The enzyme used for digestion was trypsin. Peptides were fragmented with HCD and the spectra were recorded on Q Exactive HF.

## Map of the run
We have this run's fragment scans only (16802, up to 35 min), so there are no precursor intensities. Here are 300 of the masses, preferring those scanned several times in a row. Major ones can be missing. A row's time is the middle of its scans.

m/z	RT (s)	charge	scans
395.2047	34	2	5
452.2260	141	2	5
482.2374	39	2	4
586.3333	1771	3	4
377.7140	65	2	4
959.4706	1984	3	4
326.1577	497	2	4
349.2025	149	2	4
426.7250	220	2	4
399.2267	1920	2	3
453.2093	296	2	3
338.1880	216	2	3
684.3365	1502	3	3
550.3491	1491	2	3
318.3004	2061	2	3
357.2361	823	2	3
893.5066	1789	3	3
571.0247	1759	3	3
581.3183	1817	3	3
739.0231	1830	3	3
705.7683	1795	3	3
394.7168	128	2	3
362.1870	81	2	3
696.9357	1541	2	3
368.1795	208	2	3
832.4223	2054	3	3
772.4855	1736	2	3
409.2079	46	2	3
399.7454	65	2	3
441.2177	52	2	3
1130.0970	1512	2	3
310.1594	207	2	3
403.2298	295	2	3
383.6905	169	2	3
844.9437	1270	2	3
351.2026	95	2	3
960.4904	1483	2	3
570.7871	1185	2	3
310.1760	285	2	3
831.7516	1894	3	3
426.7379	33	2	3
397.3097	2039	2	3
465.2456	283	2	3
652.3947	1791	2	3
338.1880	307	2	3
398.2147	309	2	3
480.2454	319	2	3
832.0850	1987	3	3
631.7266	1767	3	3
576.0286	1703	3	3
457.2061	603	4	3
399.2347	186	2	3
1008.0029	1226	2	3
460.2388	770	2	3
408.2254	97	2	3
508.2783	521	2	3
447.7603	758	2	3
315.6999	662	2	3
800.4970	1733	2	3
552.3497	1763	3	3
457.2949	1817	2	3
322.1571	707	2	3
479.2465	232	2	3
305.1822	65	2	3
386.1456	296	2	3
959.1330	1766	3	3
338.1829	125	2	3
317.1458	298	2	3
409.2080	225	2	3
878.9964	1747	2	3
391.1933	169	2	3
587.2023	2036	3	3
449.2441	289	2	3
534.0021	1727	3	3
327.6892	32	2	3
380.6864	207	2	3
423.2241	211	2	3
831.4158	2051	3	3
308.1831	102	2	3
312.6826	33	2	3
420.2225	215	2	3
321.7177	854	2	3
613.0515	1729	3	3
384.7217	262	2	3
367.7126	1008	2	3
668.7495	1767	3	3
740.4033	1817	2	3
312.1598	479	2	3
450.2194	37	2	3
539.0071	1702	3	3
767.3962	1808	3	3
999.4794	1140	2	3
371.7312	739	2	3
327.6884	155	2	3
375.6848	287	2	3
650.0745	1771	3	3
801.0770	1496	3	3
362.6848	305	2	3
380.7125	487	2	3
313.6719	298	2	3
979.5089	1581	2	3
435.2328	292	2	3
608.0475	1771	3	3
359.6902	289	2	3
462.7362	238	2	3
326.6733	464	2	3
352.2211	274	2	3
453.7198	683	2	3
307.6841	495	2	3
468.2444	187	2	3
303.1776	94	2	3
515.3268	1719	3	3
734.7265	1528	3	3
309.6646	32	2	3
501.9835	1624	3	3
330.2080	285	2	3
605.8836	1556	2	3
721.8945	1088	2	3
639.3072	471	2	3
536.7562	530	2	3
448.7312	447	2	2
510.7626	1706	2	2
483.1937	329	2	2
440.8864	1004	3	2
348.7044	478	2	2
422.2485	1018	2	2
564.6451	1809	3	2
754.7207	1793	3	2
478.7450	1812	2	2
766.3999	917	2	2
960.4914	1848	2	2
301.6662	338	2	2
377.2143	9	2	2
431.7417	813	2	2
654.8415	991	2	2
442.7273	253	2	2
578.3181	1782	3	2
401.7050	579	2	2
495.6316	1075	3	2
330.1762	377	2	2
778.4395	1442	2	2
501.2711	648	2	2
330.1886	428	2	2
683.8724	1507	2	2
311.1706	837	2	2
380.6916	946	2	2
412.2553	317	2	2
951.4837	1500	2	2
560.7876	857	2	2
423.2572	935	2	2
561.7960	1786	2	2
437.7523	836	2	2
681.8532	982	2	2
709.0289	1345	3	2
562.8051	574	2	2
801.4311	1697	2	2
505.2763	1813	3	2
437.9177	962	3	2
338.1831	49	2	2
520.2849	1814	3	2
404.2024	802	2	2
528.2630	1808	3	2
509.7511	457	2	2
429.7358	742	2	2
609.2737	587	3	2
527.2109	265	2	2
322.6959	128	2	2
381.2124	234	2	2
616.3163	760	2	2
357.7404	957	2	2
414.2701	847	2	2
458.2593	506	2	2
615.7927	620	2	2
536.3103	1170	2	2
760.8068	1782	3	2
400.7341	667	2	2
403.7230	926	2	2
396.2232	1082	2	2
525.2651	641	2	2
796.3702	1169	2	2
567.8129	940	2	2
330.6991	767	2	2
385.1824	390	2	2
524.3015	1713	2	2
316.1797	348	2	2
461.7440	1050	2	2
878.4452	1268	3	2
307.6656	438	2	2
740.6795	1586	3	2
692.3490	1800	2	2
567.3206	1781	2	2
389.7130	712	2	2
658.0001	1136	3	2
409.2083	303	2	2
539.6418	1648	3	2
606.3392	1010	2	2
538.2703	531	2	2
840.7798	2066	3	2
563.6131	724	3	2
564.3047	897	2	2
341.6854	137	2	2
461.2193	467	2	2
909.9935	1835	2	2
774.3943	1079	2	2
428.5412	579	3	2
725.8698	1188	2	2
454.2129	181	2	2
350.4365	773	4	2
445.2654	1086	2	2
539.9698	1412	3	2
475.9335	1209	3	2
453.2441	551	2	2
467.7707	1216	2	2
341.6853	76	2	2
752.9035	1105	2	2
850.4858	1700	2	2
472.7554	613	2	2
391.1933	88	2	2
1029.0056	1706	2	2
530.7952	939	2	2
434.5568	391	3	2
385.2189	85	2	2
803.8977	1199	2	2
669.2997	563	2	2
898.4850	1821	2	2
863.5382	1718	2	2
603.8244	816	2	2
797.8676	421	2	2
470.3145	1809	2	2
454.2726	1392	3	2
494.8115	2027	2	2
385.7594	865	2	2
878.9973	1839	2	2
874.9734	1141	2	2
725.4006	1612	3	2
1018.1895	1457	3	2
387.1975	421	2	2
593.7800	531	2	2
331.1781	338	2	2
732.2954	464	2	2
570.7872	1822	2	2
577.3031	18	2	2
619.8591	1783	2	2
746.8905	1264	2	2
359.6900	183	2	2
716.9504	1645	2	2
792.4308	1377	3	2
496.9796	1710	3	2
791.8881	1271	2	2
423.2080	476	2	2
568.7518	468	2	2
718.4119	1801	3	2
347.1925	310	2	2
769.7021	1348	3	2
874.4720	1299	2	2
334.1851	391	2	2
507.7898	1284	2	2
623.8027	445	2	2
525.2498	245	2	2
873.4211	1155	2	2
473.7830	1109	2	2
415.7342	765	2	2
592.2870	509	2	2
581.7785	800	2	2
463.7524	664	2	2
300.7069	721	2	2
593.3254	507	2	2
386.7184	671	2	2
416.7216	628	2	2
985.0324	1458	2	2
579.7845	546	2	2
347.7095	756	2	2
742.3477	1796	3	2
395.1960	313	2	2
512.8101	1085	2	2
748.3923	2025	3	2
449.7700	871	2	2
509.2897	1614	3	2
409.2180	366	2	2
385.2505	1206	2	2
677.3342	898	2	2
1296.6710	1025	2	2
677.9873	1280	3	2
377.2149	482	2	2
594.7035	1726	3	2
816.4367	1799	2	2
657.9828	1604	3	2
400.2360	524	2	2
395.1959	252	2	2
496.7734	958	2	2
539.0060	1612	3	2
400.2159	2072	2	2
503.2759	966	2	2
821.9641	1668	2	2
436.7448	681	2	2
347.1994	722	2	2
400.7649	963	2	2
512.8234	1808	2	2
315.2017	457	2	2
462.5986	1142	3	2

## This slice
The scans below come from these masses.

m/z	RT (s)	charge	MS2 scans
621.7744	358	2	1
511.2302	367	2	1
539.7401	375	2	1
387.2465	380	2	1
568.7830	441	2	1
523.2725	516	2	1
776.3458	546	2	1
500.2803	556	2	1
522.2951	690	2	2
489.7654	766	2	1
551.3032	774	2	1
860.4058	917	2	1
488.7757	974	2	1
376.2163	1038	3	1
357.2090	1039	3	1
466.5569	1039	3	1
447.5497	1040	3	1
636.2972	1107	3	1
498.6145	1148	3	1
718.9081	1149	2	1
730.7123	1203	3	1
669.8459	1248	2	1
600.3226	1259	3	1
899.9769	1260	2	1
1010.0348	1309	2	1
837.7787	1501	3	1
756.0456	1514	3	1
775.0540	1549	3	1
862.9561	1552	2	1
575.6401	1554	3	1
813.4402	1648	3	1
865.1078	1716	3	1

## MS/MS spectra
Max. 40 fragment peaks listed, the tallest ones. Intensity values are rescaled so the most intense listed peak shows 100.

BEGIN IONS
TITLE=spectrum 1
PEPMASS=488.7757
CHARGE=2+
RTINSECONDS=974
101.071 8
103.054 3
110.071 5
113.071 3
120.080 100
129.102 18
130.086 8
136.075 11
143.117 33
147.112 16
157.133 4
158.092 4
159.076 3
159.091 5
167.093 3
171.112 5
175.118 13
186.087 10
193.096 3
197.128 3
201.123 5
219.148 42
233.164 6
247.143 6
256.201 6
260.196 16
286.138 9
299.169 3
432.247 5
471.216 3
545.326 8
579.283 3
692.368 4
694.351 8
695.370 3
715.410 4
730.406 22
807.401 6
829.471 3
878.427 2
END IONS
Best hit: FVGQLGDLK (confident, 99%)
Marked peaks: Q immonium at 101.071; F immonium at 120.080; y1-H2O at 129.102; y1-NH3 at 130.086; LG-CO internal at 143.117; y1 at 147.112; GQ-CO internal at 158.092; LG internal at 171.112; GQ internal at 186.087; a2 at 219.148; b2 at 247.143; y2 at 260.196; LGD internal at 286.138; GQL internal at 299.169; y4 at 432.247; y5 at 545.326; y7 at 730.406; y8 at 829.471

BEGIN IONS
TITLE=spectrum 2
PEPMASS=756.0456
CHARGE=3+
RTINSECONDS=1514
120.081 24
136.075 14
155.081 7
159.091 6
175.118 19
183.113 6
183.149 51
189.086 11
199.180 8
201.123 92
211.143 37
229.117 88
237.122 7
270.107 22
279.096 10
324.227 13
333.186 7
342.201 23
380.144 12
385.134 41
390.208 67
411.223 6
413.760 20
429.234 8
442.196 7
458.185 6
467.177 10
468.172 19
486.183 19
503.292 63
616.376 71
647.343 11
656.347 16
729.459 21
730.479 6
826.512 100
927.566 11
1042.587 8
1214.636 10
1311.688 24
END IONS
Best hit: DLLSTYDFPGDDTPIIIGSAR (confident, 99%)
Marked peaks: F immonium at 120.081; Y immonium at 136.075; PG internal at 155.081; y1 at 175.118; PI-CO internal at 183.149; ST internal at 189.086; a2 at 201.123; PI internal at 211.143; b2 at 229.117; PGD internal at 270.107; YD internal at 279.096; PII internal at 324.227; y3 at 333.186; b3 at 342.201; TYD internal at 380.144; PGDD internal at 385.134; y4 at 390.208; b4-H2O at 411.223; y8++ at 413.760; b4 at 429.234; STYD internal at 467.177; PGDDT internal at 486.183; y5 at 503.292; y6 at 616.376; y13-H2O++ at 647.343; y13++ at 656.347; y7 at 729.459; y8 at 826.512; y9 at 927.566; y10 at 1042.587; y12 at 1214.636; y13 at 1311.688

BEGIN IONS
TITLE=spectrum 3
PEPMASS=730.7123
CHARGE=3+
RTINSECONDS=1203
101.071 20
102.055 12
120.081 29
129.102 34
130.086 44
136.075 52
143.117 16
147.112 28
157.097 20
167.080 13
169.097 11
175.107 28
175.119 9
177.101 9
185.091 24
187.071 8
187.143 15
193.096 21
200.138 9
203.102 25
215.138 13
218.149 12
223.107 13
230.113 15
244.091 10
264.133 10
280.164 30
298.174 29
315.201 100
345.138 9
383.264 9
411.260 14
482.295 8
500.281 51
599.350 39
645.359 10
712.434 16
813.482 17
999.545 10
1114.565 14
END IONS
Best hit: TTPSIIAYTQDGETLVGQPAK (confident, 99%)
Marked peaks: Q immonium at 101.071; E immonium at 102.055; y1-H2O at 129.102; y1-NH3 at 130.086; Y immonium at 136.075; y1 at 147.112; VG internal at 157.097; PA internal at 169.097; a2 at 175.107; b2-H2O at 185.091; GE internal at 187.071; TL-CO internal at 187.143; y2-H2O at 200.138; b2 at 203.102; TL internal at 215.138; y2 at 218.149; TQ internal at 230.113; QD internal at 244.091; y3-NH3 at 298.174; y3 at 315.201; TQD internal at 345.138; PSII internal at 411.260; PSIIA internal at 482.295; y6 at 599.350; PSIIAY internal at 645.359; y7 at 712.434; y8 at 813.482; y10 at 999.545; y11 at 1114.565

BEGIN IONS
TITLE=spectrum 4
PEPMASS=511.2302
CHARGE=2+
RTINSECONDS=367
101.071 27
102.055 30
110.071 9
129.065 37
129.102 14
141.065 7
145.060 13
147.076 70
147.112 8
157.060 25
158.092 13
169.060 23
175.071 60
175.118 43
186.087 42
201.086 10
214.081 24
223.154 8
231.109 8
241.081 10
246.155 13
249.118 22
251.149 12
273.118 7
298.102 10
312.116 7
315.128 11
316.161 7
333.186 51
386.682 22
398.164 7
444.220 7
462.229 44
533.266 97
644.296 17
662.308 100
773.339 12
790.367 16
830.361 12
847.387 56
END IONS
Best hit: SSGQEAESAR (confident, 99%)
Marked peaks: Q immonium at 101.071; E immonium at 102.055; SG internal at 145.060; a2 at 147.076; b2-H2O at 157.060; y1-NH3 at 158.092; b2 at 175.071; y1 at 175.118; GQ internal at 186.087; EA internal at 201.086; b3-H2O at 214.081; y2 at 246.155; SGQ internal at 273.118; GQE internal at 315.128; y3-NH3 at 316.161; y3 at 333.186; y7-H2O++ at 386.682; y4-H2O at 444.220; y4 at 462.229; y5 at 533.266; y6-H2O at 644.296; y6 at 662.308; y7-NH3 at 773.339; y7 at 790.367; y8-NH3 at 830.361; y8 at 847.387

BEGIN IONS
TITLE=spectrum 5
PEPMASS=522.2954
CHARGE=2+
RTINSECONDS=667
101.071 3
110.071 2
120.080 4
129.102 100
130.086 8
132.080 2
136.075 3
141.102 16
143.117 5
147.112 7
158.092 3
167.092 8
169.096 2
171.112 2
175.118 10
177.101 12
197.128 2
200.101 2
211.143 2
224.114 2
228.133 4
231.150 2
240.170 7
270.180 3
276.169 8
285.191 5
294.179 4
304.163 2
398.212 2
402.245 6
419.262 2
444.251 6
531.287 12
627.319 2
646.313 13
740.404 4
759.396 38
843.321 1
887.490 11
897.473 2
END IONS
Best hit: [+57.0215]-VKLDEAGVR (fairly confident, 85%)
Marked peaks: a1 at 129.102; y1-NH3 at 158.092; y1 at 175.118; AGV internal at 228.133; b2 at 285.191; y4 at 402.245; y8++ at 444.251; y5 at 531.287; y6 at 646.313; y7 at 759.396; y8 at 887.490

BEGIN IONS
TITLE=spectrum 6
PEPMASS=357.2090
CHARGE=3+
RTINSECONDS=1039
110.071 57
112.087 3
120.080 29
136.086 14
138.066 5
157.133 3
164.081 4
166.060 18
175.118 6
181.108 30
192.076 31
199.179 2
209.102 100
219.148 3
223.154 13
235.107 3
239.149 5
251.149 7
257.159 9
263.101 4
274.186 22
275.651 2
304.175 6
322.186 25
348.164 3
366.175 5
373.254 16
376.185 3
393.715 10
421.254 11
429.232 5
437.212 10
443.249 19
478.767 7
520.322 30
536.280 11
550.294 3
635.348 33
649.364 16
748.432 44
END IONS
Best hit: LAHIDFVRV (confident, 99%)
Marked peaks: H immonium at 110.071; R-NH3 immonium at 112.087; F immonium at 120.080; a2 at 157.133; AH-CO internal at 181.108; AH internal at 209.102; HI-CO internal at 223.154; DF-CO internal at 235.107; HI internal at 251.149; y2-NH3 at 257.159; DF internal at 263.101; y2 at 274.186; b5++ at 275.651; b3-H2O at 304.175; b3 at 322.186; HID internal at 366.175; y3 at 373.254; IDF internal at 376.185; AHID internal at 437.212; y7++ at 443.249; y8++ at 478.767; y4 at 520.322; b5 at 550.294; y5 at 635.348; y6 at 748.432

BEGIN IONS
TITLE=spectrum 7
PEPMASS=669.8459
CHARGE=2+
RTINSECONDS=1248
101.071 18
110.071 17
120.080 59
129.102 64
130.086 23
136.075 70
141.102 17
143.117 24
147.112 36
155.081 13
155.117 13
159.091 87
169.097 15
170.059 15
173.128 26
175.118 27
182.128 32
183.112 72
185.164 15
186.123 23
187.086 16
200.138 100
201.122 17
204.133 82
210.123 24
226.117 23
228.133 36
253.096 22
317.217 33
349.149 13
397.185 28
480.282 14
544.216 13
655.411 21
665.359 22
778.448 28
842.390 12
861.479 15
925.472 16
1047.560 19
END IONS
Best hit: QVWM[+15.9949]LNAYLGK (confident, 99%)
Marked peaks: a1 at 101.071; y1-H2O at 129.102; y1-NH3 at 130.086; Y immonium at 136.075; y1 at 147.112; W immonium at 159.091; y2-H2O at 186.123; a2 at 200.138; y2 at 204.133; b2-H2O at 210.123; b2 at 228.133; y3 at 317.217; NAY internal at 349.149; b3-NH3 at 397.185; y4 at 480.282; b4-NH3 at 544.216; y6 at 665.359; y7 at 778.448; b7-NH3 at 842.390; y8-CH4SO at 861.479; y8 at 925.472; y9-CH4SO at 1047.560

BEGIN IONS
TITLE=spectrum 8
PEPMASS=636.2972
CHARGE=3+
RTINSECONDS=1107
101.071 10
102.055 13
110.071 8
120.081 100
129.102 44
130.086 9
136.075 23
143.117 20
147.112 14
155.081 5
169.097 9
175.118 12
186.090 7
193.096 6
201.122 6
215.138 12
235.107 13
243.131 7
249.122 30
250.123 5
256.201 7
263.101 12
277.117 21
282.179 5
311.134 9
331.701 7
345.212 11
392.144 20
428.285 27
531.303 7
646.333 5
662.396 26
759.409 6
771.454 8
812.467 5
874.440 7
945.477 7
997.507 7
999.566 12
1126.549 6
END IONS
Best hit: FEDFEIEGYDPHPAIK (fairly confident, 90%)
Marked peaks: E immonium at 102.055; H immonium at 110.071; F immonium at 120.081; y1-H2O at 129.102; y1-NH3 at 130.086; Y immonium at 136.075; y1 at 147.112; PA internal at 169.097; EI-CO internal at 215.138; DF-CO internal at 235.107; EI internal at 243.131; a2 at 249.122; DF internal at 263.101; b2 at 277.117; PAI internal at 282.179; y6++ at 331.701; b3 at 392.144; y4 at 428.285; y6 at 662.396; y7-H2O at 759.409; y9 at 997.507; y10 at 1126.549

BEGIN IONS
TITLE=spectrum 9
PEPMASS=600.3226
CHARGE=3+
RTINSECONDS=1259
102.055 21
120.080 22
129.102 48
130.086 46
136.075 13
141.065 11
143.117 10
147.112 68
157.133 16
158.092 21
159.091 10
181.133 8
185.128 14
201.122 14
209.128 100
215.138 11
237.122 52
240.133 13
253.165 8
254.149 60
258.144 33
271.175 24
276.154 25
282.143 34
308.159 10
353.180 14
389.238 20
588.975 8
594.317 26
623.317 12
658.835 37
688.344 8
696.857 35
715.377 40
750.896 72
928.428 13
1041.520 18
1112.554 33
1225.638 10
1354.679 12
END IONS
Best hit: [+57.0215]-QIALALRDEVEDLEK (tentative, 40%)
Marked peaks: E immonium at 102.055; y1-H2O at 129.102; y1-NH3 at 130.086; y1 at 147.112; IA-CO internal at 157.133; a1 at 158.092; IA internal at 185.128; y2-H2O at 258.144; a2 at 271.175; y2 at 276.154; b2-NH3 at 282.143; b3-NH3 at 353.180; y3 at 389.238; p-H2O+++ at 594.317; y10++ at 623.317; y11++ at 658.835; b12-H2O++ at 696.857; y12++ at 715.377; y13++ at 750.896

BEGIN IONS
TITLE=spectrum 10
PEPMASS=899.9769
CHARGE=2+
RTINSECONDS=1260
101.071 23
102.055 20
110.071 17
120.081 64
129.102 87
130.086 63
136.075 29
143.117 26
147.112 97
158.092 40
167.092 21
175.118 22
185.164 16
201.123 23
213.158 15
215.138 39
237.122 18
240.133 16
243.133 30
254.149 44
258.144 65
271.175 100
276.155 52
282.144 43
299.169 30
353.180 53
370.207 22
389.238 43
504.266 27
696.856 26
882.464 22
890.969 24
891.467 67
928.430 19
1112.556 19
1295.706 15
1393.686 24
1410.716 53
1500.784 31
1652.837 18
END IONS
Best hit: no peptide assigned

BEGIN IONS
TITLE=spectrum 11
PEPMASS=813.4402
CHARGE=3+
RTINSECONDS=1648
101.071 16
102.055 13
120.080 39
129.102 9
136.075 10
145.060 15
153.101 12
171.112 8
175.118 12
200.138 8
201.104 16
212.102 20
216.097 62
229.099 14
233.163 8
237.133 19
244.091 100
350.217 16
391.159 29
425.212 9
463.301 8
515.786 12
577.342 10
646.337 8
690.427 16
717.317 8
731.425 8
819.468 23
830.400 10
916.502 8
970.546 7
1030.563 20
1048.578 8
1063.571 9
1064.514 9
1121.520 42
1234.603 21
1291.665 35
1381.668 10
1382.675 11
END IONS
Best hit: VHIINLEQTVPMFNAALAELSK (confident, 99%)
Marked peaks: Q immonium at 101.071; E immonium at 102.055; F immonium at 120.080; y1-H2O at 129.102; b2 at 237.133; b3 at 350.217; b4 at 463.301; b9-H2O++ at 515.786; b5 at 577.342; y12++ at 646.337; b6 at 690.427; y7 at 731.425; b7 at 819.468; y9 at 916.502; b9-H2O at 1030.563; b9 at 1048.578; y10 at 1063.571; y12 at 1291.665

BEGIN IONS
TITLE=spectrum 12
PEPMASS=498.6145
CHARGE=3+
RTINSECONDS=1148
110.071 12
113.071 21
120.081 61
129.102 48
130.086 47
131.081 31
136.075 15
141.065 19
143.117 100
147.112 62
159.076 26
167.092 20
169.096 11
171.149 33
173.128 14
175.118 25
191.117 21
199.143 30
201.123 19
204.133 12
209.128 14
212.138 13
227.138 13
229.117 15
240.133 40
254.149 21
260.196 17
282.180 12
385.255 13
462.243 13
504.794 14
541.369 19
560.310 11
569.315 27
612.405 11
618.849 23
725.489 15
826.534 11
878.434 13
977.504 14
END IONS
Best hit: GTVVELDH[+57.0215]LAAAIK (doubtful, 35%)
Marked peaks: H immonium at 110.071; y1-H2O at 129.102; y1-NH3 at 130.086; a2 at 131.081; b2-H2O at 141.065; y1 at 147.112; b2 at 159.076; b3-H2O at 240.133; y2 at 260.196; y9++ at 504.794; y10-H2O++ at 560.310; y10++ at 569.315; y11++ at 618.849

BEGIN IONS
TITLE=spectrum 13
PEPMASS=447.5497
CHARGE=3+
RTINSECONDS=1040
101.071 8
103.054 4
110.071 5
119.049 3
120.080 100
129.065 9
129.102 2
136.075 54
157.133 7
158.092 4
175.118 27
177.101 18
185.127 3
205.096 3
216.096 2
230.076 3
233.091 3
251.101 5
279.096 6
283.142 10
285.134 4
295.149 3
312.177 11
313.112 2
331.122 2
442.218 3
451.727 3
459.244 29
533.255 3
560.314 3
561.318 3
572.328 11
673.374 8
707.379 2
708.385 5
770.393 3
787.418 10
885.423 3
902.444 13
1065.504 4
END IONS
Best hit: AGFYDNTIFHR (confident, 99%)
Marked peaks: a2 at 101.071; H immonium at 110.071; F immonium at 120.080; b2 at 129.065; Y immonium at 136.075; y1-NH3 at 158.092; y1 at 175.118; GF-CO internal at 177.101; GF internal at 205.096; NT internal at 216.096; DN internal at 230.076; YD-CO internal at 251.101; YD internal at 279.096; FH internal at 285.134; y2-NH3 at 295.149; y2 at 312.177; DNT-H2O internal at 313.112; DNT internal at 331.122; y3-NH3 at 442.218; y7++ at 451.727; y3 at 459.244; y8++ at 533.255; y4 at 572.328; y5 at 673.374; y6-NH3 at 770.393; y6 at 787.418; y7-NH3 at 885.423; y7 at 902.444; y8 at 1065.504

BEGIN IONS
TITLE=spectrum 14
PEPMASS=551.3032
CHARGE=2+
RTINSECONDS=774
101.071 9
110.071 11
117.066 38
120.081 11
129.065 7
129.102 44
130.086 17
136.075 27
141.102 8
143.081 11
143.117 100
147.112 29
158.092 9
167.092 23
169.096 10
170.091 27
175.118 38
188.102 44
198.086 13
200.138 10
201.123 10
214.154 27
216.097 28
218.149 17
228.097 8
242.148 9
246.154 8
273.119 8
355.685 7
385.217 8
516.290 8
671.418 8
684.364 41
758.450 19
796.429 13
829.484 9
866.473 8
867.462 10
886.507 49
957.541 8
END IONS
Best hit: [+57.0215]-SAGASAQLIAR (leaning, 80%)
Marked peaks: Q immonium at 101.071; a1 at 117.066; y1-NH3 at 158.092; y1 at 175.118; a2 at 188.102; b2-H2O at 198.086; b2 at 216.097; y2 at 246.154; b3 at 273.119; y6 at 671.418; y7 at 758.450; y8 at 829.484; y9 at 886.507; y10 at 957.541

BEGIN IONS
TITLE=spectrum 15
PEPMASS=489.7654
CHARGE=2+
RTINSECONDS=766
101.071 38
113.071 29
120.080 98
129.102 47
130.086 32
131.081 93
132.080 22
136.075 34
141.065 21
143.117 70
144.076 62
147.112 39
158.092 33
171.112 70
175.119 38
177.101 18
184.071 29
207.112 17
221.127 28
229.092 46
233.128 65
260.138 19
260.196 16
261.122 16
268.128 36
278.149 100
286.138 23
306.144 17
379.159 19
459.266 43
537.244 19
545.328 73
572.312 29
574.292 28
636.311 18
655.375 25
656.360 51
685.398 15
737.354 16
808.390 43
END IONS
Best hit: [+57.0215]-TFQPSTIK (leaning, 70%)
Marked peaks: Q immonium at 101.071; F immonium at 120.080; y1-H2O at 129.102; y1-NH3 at 130.086; a1 at 131.081; y1 at 147.112; y2 at 260.196; PST-H2O internal at 268.128; a2 at 278.149; PST internal at 286.138; b2 at 306.144; y5 at 545.328; y6-H2O at 655.375; y6-NH3 at 656.360

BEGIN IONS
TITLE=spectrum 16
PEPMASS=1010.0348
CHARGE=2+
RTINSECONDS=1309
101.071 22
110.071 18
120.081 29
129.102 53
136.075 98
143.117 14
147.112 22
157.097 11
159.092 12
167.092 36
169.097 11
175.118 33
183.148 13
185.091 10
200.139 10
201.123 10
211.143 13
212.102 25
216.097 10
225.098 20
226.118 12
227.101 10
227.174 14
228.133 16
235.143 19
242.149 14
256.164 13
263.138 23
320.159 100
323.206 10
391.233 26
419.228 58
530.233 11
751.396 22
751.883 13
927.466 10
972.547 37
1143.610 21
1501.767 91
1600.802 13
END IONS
Best hit: GVYVVPNFGNPSGITLSAAR (fairly confident, 90%)
Marked peaks: F immonium at 120.081; a2 at 129.102; Y immonium at 136.075; b2 at 157.097; y1 at 175.118; PS internal at 185.091; LS internal at 201.123; PN internal at 212.102; VY-CO internal at 235.143; VY internal at 263.138; b3 at 320.159; a4 at 391.233; b4 at 419.228; PNFGN internal at 530.233; y15++ at 751.396; y10 at 972.547; y12 at 1143.610; y15 at 1501.767

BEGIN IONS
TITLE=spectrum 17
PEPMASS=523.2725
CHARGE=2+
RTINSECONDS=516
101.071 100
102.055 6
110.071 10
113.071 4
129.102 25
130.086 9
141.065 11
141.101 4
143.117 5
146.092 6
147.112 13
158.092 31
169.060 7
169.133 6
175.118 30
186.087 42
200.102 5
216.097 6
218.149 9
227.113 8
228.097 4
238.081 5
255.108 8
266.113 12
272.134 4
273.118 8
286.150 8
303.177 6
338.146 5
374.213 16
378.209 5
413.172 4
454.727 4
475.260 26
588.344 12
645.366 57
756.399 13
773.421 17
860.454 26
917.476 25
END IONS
Best hit: [+57.0215]-AGSQGLTAQR (fairly confident, 85%)
Marked peaks: a1 at 101.071; a2 at 158.092; y1 at 175.118; b2 at 186.087; AQ internal at 200.102; SQ internal at 216.097; b3-H2O at 255.108; b3 at 273.118; y2-NH3 at 286.150; y2 at 303.177; y3 at 374.213; y7-H2O++ at 378.209; y4 at 475.260; y5 at 588.344; y6 at 645.366; y7-NH3 at 756.399; y7 at 773.421; y8 at 860.454; y9 at 917.476

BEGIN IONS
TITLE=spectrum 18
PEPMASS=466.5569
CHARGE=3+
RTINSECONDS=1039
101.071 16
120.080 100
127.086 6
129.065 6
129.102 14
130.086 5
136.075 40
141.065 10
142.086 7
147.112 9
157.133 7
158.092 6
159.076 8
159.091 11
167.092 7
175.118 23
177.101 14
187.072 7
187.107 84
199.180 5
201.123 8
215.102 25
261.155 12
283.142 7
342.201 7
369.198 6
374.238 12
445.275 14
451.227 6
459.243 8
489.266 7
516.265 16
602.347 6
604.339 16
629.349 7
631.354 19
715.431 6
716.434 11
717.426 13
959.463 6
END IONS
Against scan 13, this peptide measures about 57.02 Da heavier. Shared peaks include that scan's b2 and y1. Shifted by that mass: that scan's y2 to 369.198, y3 to 516.265, y4 to 629.349, y7 to 959.463.
Best hit: AGFYDNTIFH[+57.0215]R (leaning, 75%)
Marked peaks: a2 at 101.071; F immonium at 120.080; b2 at 129.065; Y immonium at 136.075; y1-NH3 at 158.092; y1 at 175.118; y2 at 369.198; y3 at 516.265; y4 at 629.349; y7 at 959.463

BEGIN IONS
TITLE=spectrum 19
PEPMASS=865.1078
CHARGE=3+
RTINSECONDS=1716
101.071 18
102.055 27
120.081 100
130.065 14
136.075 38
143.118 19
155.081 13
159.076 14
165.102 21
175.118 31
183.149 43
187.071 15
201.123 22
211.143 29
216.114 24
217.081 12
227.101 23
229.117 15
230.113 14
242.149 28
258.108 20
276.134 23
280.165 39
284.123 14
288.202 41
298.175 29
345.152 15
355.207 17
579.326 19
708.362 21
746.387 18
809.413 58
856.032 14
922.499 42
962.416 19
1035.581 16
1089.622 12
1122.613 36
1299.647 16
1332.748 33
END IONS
Best hit: [+57.0215]-WTSQSSLDLGEPLSLITESVFAR (doubtful, 35%)
Marked peaks: Q immonium at 101.071; E immonium at 102.055; F immonium at 120.081; GE-CO internal at 159.076; y1 at 175.118; PL-CO internal at 183.149; GE internal at 187.071; SL internal at 201.123; PL internal at 211.143; a1 at 216.114; ES internal at 217.081; EP internal at 227.101; LD internal at 229.117; PLS-H2O internal at 280.165; GEP internal at 284.123; PLS internal at 298.175; b2 at 345.152; y5 at 579.326; y6 at 708.362; y7 at 809.413; y8 at 922.499; b8 at 962.416; y9 at 1035.581; y10 at 1122.613; y12 at 1332.748

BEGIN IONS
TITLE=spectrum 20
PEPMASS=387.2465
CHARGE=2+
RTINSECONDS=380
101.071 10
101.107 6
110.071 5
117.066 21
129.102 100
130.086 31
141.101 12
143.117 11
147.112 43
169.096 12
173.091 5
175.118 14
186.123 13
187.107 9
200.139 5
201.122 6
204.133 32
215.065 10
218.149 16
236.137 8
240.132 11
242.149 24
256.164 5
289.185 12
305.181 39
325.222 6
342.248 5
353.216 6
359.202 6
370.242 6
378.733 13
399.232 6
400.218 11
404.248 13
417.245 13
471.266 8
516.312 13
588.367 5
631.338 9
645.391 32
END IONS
Best hit: KGAIVTGK (confident, 99%)
Marked peaks: a1 at 101.107; y1-H2O at 129.102; y1-NH3 at 130.086; y1 at 147.112; b2-NH3 at 169.096; b2 at 186.123; y2-NH3 at 187.107; VT internal at 201.122; y2 at 204.133; b3-NH3 at 240.132; GAI internal at 242.149; y3 at 305.181; a4 at 342.248; b4-NH3 at 353.216; b4 at 370.242; p-NH3++ at 378.733; y4 at 404.248; y6 at 588.367; y7 at 645.391

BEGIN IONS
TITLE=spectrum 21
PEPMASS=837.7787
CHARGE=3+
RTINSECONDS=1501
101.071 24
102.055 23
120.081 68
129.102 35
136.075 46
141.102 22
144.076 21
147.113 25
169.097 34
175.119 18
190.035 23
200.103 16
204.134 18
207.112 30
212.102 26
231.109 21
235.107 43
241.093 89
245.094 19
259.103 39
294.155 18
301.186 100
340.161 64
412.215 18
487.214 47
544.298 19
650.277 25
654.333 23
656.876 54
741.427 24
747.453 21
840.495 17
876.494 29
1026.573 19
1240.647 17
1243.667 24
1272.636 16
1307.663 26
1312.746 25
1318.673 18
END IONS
Best hit: VH[+57.0215]IINLEQTVPM[+15.9949]FNAALAELSK (doubtful, 20%); alternatively [+57.0215]-VHIINLEQTVPM[+15.9949]FNAALAELSK (doubtful, 15%)
Positional isomers that this scan does not fully resolve.
Marked peaks for the first candidate: Q immonium at 101.071; E immonium at 102.055; F immonium at 120.081; y1-H2O at 129.102; y1 at 147.113; b2 at 294.155; b9-H2O++ at 544.298; y12++ at 654.333; b6 at 747.453; b7 at 876.494; y12-CH4SO at 1243.667; y12 at 1307.663

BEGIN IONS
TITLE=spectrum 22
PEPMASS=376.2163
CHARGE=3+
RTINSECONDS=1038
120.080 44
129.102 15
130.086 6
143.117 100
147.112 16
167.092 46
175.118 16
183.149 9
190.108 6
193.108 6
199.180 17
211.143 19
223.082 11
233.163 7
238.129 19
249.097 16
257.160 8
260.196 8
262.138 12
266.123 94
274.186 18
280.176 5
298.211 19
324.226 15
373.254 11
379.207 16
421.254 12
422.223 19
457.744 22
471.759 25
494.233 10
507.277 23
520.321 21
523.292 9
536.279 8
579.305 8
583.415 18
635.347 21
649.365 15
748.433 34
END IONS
Compared with scan 6, this peptide measures about 57.02 Da heavier. Recurring here: scan 6's y2, y3, y4, y5 and y6. Shifted by that mass, divided by the ion's charge: that scan's b3 to 379.207, y7++ to 471.759, y8++ to 507.277.
Best hit: LAH[+57.0215]IDFVRV (fairly confident, 90%)
Marked peaks: F immonium at 120.080; b3++ at 190.108; y2-NH3 at 257.160; y2 at 274.186; y3 at 373.254; b3 at 379.207; y7++ at 471.759; AH[+57.0215]ID internal at 494.233; y8++ at 507.277; y4 at 520.321; y5 at 635.347; y6 at 748.433

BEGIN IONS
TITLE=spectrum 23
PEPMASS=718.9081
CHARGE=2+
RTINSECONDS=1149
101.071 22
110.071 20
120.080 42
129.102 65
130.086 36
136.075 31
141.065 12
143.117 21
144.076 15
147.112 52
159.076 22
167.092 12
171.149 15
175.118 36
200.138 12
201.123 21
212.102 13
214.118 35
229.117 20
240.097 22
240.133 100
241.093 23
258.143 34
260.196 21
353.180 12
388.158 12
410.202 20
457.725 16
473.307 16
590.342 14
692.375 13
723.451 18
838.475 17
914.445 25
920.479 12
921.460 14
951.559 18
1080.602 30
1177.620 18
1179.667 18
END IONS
Best hit: GTVVELDHLAAAIK (confident, 99%)
Marked peaks: H immonium at 110.071; y1-H2O at 129.102; y1-NH3 at 130.086; b2-H2O at 141.065; y1 at 147.112; b2 at 159.076; TV internal at 201.123; AAA internal at 214.118; VE internal at 229.117; b3-H2O at 240.133; b3 at 258.143; y2 at 260.196; y5 at 473.307; y11++ at 590.342; y7 at 723.451; y8 at 838.475; y9 at 951.559; y10 at 1080.602; b12 at 1177.620; y11 at 1179.667

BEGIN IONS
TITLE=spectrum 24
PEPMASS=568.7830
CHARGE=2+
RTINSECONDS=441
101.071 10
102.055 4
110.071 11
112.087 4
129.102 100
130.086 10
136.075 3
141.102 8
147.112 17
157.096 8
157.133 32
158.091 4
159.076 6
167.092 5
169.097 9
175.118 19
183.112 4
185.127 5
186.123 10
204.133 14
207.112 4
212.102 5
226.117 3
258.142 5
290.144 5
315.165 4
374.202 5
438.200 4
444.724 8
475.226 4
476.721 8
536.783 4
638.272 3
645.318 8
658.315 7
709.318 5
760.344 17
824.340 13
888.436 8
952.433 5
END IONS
Best hit: AIKDAAEGSM[+15.9949]K (confident, 99%)
Marked peaks: E immonium at 102.055; y1-H2O at 129.102; y1-NH3 at 130.086; y1 at 147.112; a2 at 157.133; b2 at 185.127; KDA internal at 315.165; y4-CH4SO at 374.202; y4 at 438.200; y9-CH4SO++ at 444.724; y9++ at 476.721; p-CH4SO++ at 536.783; y6 at 638.272; y7-CH4SO at 645.318; y7 at 709.318; y8-CH4SO at 760.344; y8 at 824.340; y9-CH4SO at 888.436; y9 at 952.433

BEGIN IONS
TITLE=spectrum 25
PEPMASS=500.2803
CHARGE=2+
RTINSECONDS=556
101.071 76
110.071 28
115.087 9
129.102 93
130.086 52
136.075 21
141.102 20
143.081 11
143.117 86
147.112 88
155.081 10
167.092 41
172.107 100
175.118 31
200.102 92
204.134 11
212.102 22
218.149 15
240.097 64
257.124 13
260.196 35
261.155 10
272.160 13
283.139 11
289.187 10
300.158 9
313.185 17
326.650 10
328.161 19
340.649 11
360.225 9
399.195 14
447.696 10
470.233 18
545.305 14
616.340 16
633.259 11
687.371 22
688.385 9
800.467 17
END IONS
Best hit: [+57.0215]-AALAAGGAAAAK (leaning, 70%)
Marked peaks: a1 at 101.071; AA-CO internal at 115.087; y1-H2O at 129.102; y1-NH3 at 130.086; AA internal at 143.081; y1 at 147.112; a2 at 172.107; b2 at 200.102; y2 at 218.149; AAGG internal at 257.124; y3-NH3 at 272.160; y3 at 289.187; y8-NH3++ at 300.158; b3 at 313.185; y4 at 360.225; y7 at 545.305; y8 at 616.340; y9 at 687.371; y10 at 800.467

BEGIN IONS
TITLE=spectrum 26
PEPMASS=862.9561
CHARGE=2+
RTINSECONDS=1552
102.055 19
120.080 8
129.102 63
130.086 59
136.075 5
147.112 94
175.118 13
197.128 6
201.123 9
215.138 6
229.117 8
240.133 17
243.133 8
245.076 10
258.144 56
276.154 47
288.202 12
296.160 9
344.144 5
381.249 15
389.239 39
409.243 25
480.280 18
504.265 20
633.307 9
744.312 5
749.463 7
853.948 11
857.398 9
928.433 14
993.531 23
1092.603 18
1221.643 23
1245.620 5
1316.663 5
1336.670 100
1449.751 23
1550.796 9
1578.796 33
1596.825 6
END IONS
Best hit: [-17.0265]-QIALALRDEVEDLEK (confident, 99%)
Marked peaks: E immonium at 102.055; y1-H2O at 129.102; y1-NH3 at 130.086; y1 at 147.112; a2 at 197.128; EV-CO internal at 201.123; LE-CO internal at 215.138; EV internal at 229.117; LE internal at 243.133; DE internal at 245.076; y2-H2O at 258.144; y2 at 276.154; b3 at 296.160; DEV internal at 344.144; a4 at 381.249; y3 at 389.239; b4 at 409.243; b5 at 480.280; y4 at 504.265; y5 at 633.307; b7 at 749.463; p-H2O++ at 853.948; b9 at 993.531; b10 at 1092.603; b11 at 1221.643; y10 at 1245.620; y11 at 1316.663; b12 at 1336.670; b13 at 1449.751; a14 at 1550.796; b14 at 1578.796

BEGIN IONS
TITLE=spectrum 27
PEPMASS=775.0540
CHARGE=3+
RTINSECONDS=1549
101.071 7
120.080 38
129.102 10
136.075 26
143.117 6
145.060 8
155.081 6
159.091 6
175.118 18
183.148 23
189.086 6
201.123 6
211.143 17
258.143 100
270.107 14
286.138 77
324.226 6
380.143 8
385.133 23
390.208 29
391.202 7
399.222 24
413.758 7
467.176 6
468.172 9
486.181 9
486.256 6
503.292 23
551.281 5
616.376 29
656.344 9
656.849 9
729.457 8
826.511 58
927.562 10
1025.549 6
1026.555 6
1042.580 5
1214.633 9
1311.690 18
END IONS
Against scan 2, the neutral mass is about 57.03 Da heavier. Shared peaks include that scan's y7, y8, y8++, y9, y10, y12, y13 and y13++. Shifted by that mass: that scan's b2 to 286.138, b3 to 399.222, b4 to 486.256.
Best hit: [+57.0215]-DLLSTYDFPGDDTPIIIGSAR (leaning, 70%)
Marked peaks: F immonium at 120.080; Y immonium at 136.075; a1 at 145.060; PG internal at 155.081; y1 at 175.118; PI-CO internal at 183.148; ST internal at 189.086; LS internal at 201.123; PI internal at 211.143; a2 at 258.143; PGD internal at 270.107; b2 at 286.138; PII internal at 324.226; TYD internal at 380.143; PGDD internal at 385.133; y4 at 390.208; b3 at 399.222; y8++ at 413.758; STYD internal at 467.176; PGDDT internal at 486.181; b4 at 486.256; y5 at 503.292; y6 at 616.376; y13++ at 656.344; y13++ isotope at 656.849; y7 at 729.457; y8 at 826.511; y9 at 927.562; y10-NH3 at 1025.549; y10-NH3 isotope at 1026.555; y10 at 1042.580; y12 at 1214.633; y13 at 1311.690

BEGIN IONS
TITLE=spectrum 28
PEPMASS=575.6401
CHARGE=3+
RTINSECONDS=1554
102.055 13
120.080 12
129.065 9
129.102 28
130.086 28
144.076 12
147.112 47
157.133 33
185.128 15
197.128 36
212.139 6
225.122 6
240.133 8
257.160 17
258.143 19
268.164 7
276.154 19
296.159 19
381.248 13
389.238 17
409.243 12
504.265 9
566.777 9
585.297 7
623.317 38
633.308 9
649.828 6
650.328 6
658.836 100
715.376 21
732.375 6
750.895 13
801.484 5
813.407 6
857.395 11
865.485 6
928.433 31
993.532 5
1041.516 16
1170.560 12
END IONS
The same neutral mass as scan 26, at another charge and at about the same time. The peaks in common include that scan's b3, b4, b9, y1, y2, y3, y4 and y5.
Best hit: [-17.0265]-QIALALRDEVEDLEK (confident, 99%)
Marked peaks: E immonium at 102.055; y1-H2O at 129.102; y1-NH3 at 130.086; y1 at 147.112; IA-CO internal at 157.133; IA internal at 185.128; a2 at 197.128; b2 at 225.122; y2-H2O at 258.143; a3 at 268.164; y2 at 276.154; b3 at 296.159; a4 at 381.248; y3 at 389.238; b4 at 409.243; y4 at 504.265; y9++ at 566.777; y10++ at 623.317; y5 at 633.308; y11-H2O++ at 649.828; y11-NH3++ at 650.328; y11++ at 658.836; y12++ at 715.376; y6 at 732.375; y13++ at 750.895; b9 at 993.532

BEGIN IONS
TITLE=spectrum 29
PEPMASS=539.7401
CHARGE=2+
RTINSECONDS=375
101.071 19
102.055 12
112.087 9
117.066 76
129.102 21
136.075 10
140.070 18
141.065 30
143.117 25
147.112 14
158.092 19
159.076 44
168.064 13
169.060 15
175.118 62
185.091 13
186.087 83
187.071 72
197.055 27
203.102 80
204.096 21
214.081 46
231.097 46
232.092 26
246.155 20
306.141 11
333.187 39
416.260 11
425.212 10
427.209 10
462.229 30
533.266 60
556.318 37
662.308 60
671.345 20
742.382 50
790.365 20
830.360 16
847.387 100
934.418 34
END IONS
Relative to scan 4, the neutral mass is about 57.02 Da heavier. The peaks in common include scan 4's y1, y2, y3, y4, y5, y6, y7 and y8. Shifted by that mass: scan 4's b2 to 232.092.
Best hit: [+57.0215]-SSGQEAESAR (fairly confident, 85%)
Marked peaks: Q immonium at 101.071; E immonium at 102.055; R-NH3 immonium at 112.087; a1 at 117.066; SA-H2O internal at 141.065; y1-NH3 at 158.092; SA internal at 159.076; y1 at 175.118; GQ internal at 186.087; a2 at 204.096; b2-H2O at 214.081; b2 at 232.092; y2 at 246.155; y3 at 333.187; y4 at 462.229; y5 at 533.266; y6 at 662.308; y7 at 790.365; y8-NH3 at 830.360; y8 at 847.387; y9 at 934.418

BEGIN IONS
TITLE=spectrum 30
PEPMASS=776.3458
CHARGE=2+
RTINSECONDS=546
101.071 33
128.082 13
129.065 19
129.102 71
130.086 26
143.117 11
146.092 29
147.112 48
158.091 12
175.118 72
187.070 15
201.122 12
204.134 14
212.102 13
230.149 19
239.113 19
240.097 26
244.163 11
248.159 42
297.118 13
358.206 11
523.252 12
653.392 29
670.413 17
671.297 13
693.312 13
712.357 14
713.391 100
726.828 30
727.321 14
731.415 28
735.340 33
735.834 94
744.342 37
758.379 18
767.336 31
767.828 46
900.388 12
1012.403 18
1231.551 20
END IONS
Best hit: QQGEWRDEM[+15.9949]QTK (fairly confident, 90%)
Marked peaks: a1 at 101.071; y1-H2O at 129.102; y1-NH3 at 130.086; y1 at 147.112; y2-H2O at 230.149; b2-H2O at 239.113; b2-NH3 at 240.097; y2 at 248.159; b3-NH3 at 297.118; y3-H2O at 358.206; y4 at 523.252; p-CH4SO++ at 744.342; p-NH3++ at 767.828; b7 at 900.388; b8-NH3 at 1012.403

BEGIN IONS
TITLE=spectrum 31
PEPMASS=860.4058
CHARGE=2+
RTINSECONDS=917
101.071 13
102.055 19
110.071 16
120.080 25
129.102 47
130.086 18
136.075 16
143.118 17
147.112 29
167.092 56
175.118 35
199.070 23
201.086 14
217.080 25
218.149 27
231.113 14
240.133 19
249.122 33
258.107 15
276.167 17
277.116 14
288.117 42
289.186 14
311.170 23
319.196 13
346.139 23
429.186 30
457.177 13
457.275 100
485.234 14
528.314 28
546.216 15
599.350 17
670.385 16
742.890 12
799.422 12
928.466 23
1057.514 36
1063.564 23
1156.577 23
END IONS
Best hit: EFSEAVEEEAAAPAAAK (confident, 99%)
Marked peaks: a1 at 102.055; F immonium at 120.080; y1-H2O at 129.102; y1-NH3 at 130.086; y1 at 147.112; SE-H2O internal at 199.070; EA internal at 201.086; SE internal at 217.080; y2 at 218.149; AAP internal at 240.133; a2 at 249.122; b2 at 277.116; SEA internal at 288.117; y3 at 289.186; AAAP internal at 311.170; b3-H2O at 346.139; y5 at 457.275; y6 at 528.314; b5-H2O at 546.216; y7 at 599.350; y8 at 670.385; y9 at 799.422; y10 at 928.466; y11 at 1057.514; y12 at 1156.577

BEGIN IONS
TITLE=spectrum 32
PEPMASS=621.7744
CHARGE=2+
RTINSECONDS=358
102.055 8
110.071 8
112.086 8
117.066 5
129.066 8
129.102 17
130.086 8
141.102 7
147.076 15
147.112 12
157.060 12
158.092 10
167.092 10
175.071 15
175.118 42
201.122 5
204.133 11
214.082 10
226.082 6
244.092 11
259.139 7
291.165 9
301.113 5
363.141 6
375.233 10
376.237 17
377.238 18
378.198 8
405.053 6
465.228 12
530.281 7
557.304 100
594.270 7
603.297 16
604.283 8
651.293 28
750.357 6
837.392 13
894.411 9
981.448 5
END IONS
Best hit: no peptide assigned

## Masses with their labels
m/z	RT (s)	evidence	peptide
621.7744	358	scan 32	no label
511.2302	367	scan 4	SSGQEAESAR
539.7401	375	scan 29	[+57.0215]-SSGQEAESAR
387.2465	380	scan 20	KGAIVTGK
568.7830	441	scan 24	AIKDAAEGSM[+15.9949]K
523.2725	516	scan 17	[+57.0215]-AGSQGLTAQR
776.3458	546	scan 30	QQGEWRDEM[+15.9949]QTK
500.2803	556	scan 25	[+57.0215]-AALAAGGAAAAK (uncertain)
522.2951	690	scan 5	[+57.0215]-VKLDEAGVR
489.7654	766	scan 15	[+57.0215]-TFQPSTIK (uncertain)
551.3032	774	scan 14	[+57.0215]-SAGASAQLIAR (uncertain)
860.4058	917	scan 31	EFSEAVEEEAAAPAAAK
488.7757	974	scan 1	FVGQLGDLK
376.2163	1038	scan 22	LAH[+57.0215]IDFVRV
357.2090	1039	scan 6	LAHIDFVRV
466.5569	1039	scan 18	AGFYDNTIFH[+57.0215]R (uncertain)
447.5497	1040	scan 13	AGFYDNTIFHR
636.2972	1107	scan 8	FEDFEIEGYDPHPAIK
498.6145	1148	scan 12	GTVVELDH[+57.0215]LAAAIK (only a guess)
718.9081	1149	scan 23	GTVVELDHLAAAIK
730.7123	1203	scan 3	TTPSIIAYTQDGETLVGQPAK
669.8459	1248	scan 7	QVWM[+15.9949]LNAYLGK
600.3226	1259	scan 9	[+57.0215]-QIALALRDEVEDLEK (only a guess)
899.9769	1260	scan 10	no label
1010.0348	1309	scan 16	GVYVVPNFGNPSGITLSAAR
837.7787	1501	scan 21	VH[+57.0215]IINLEQTVPM[+15.9949]FNAALAELSK (only a guess)
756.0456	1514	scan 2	DLLSTYDFPGDDTPIIIGSAR
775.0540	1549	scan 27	[+57.0215]-DLLSTYDFPGDDTPIIIGSAR (uncertain)
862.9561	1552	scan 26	[-17.0265]-QIALALRDEVEDLEK
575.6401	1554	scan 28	[-17.0265]-QIALALRDEVEDLEK
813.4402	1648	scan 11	VHIINLEQTVPMFNAALAELSK
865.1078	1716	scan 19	[+57.0215]-WTSQSSLDLGEPLSLITESVFAR (only a guess)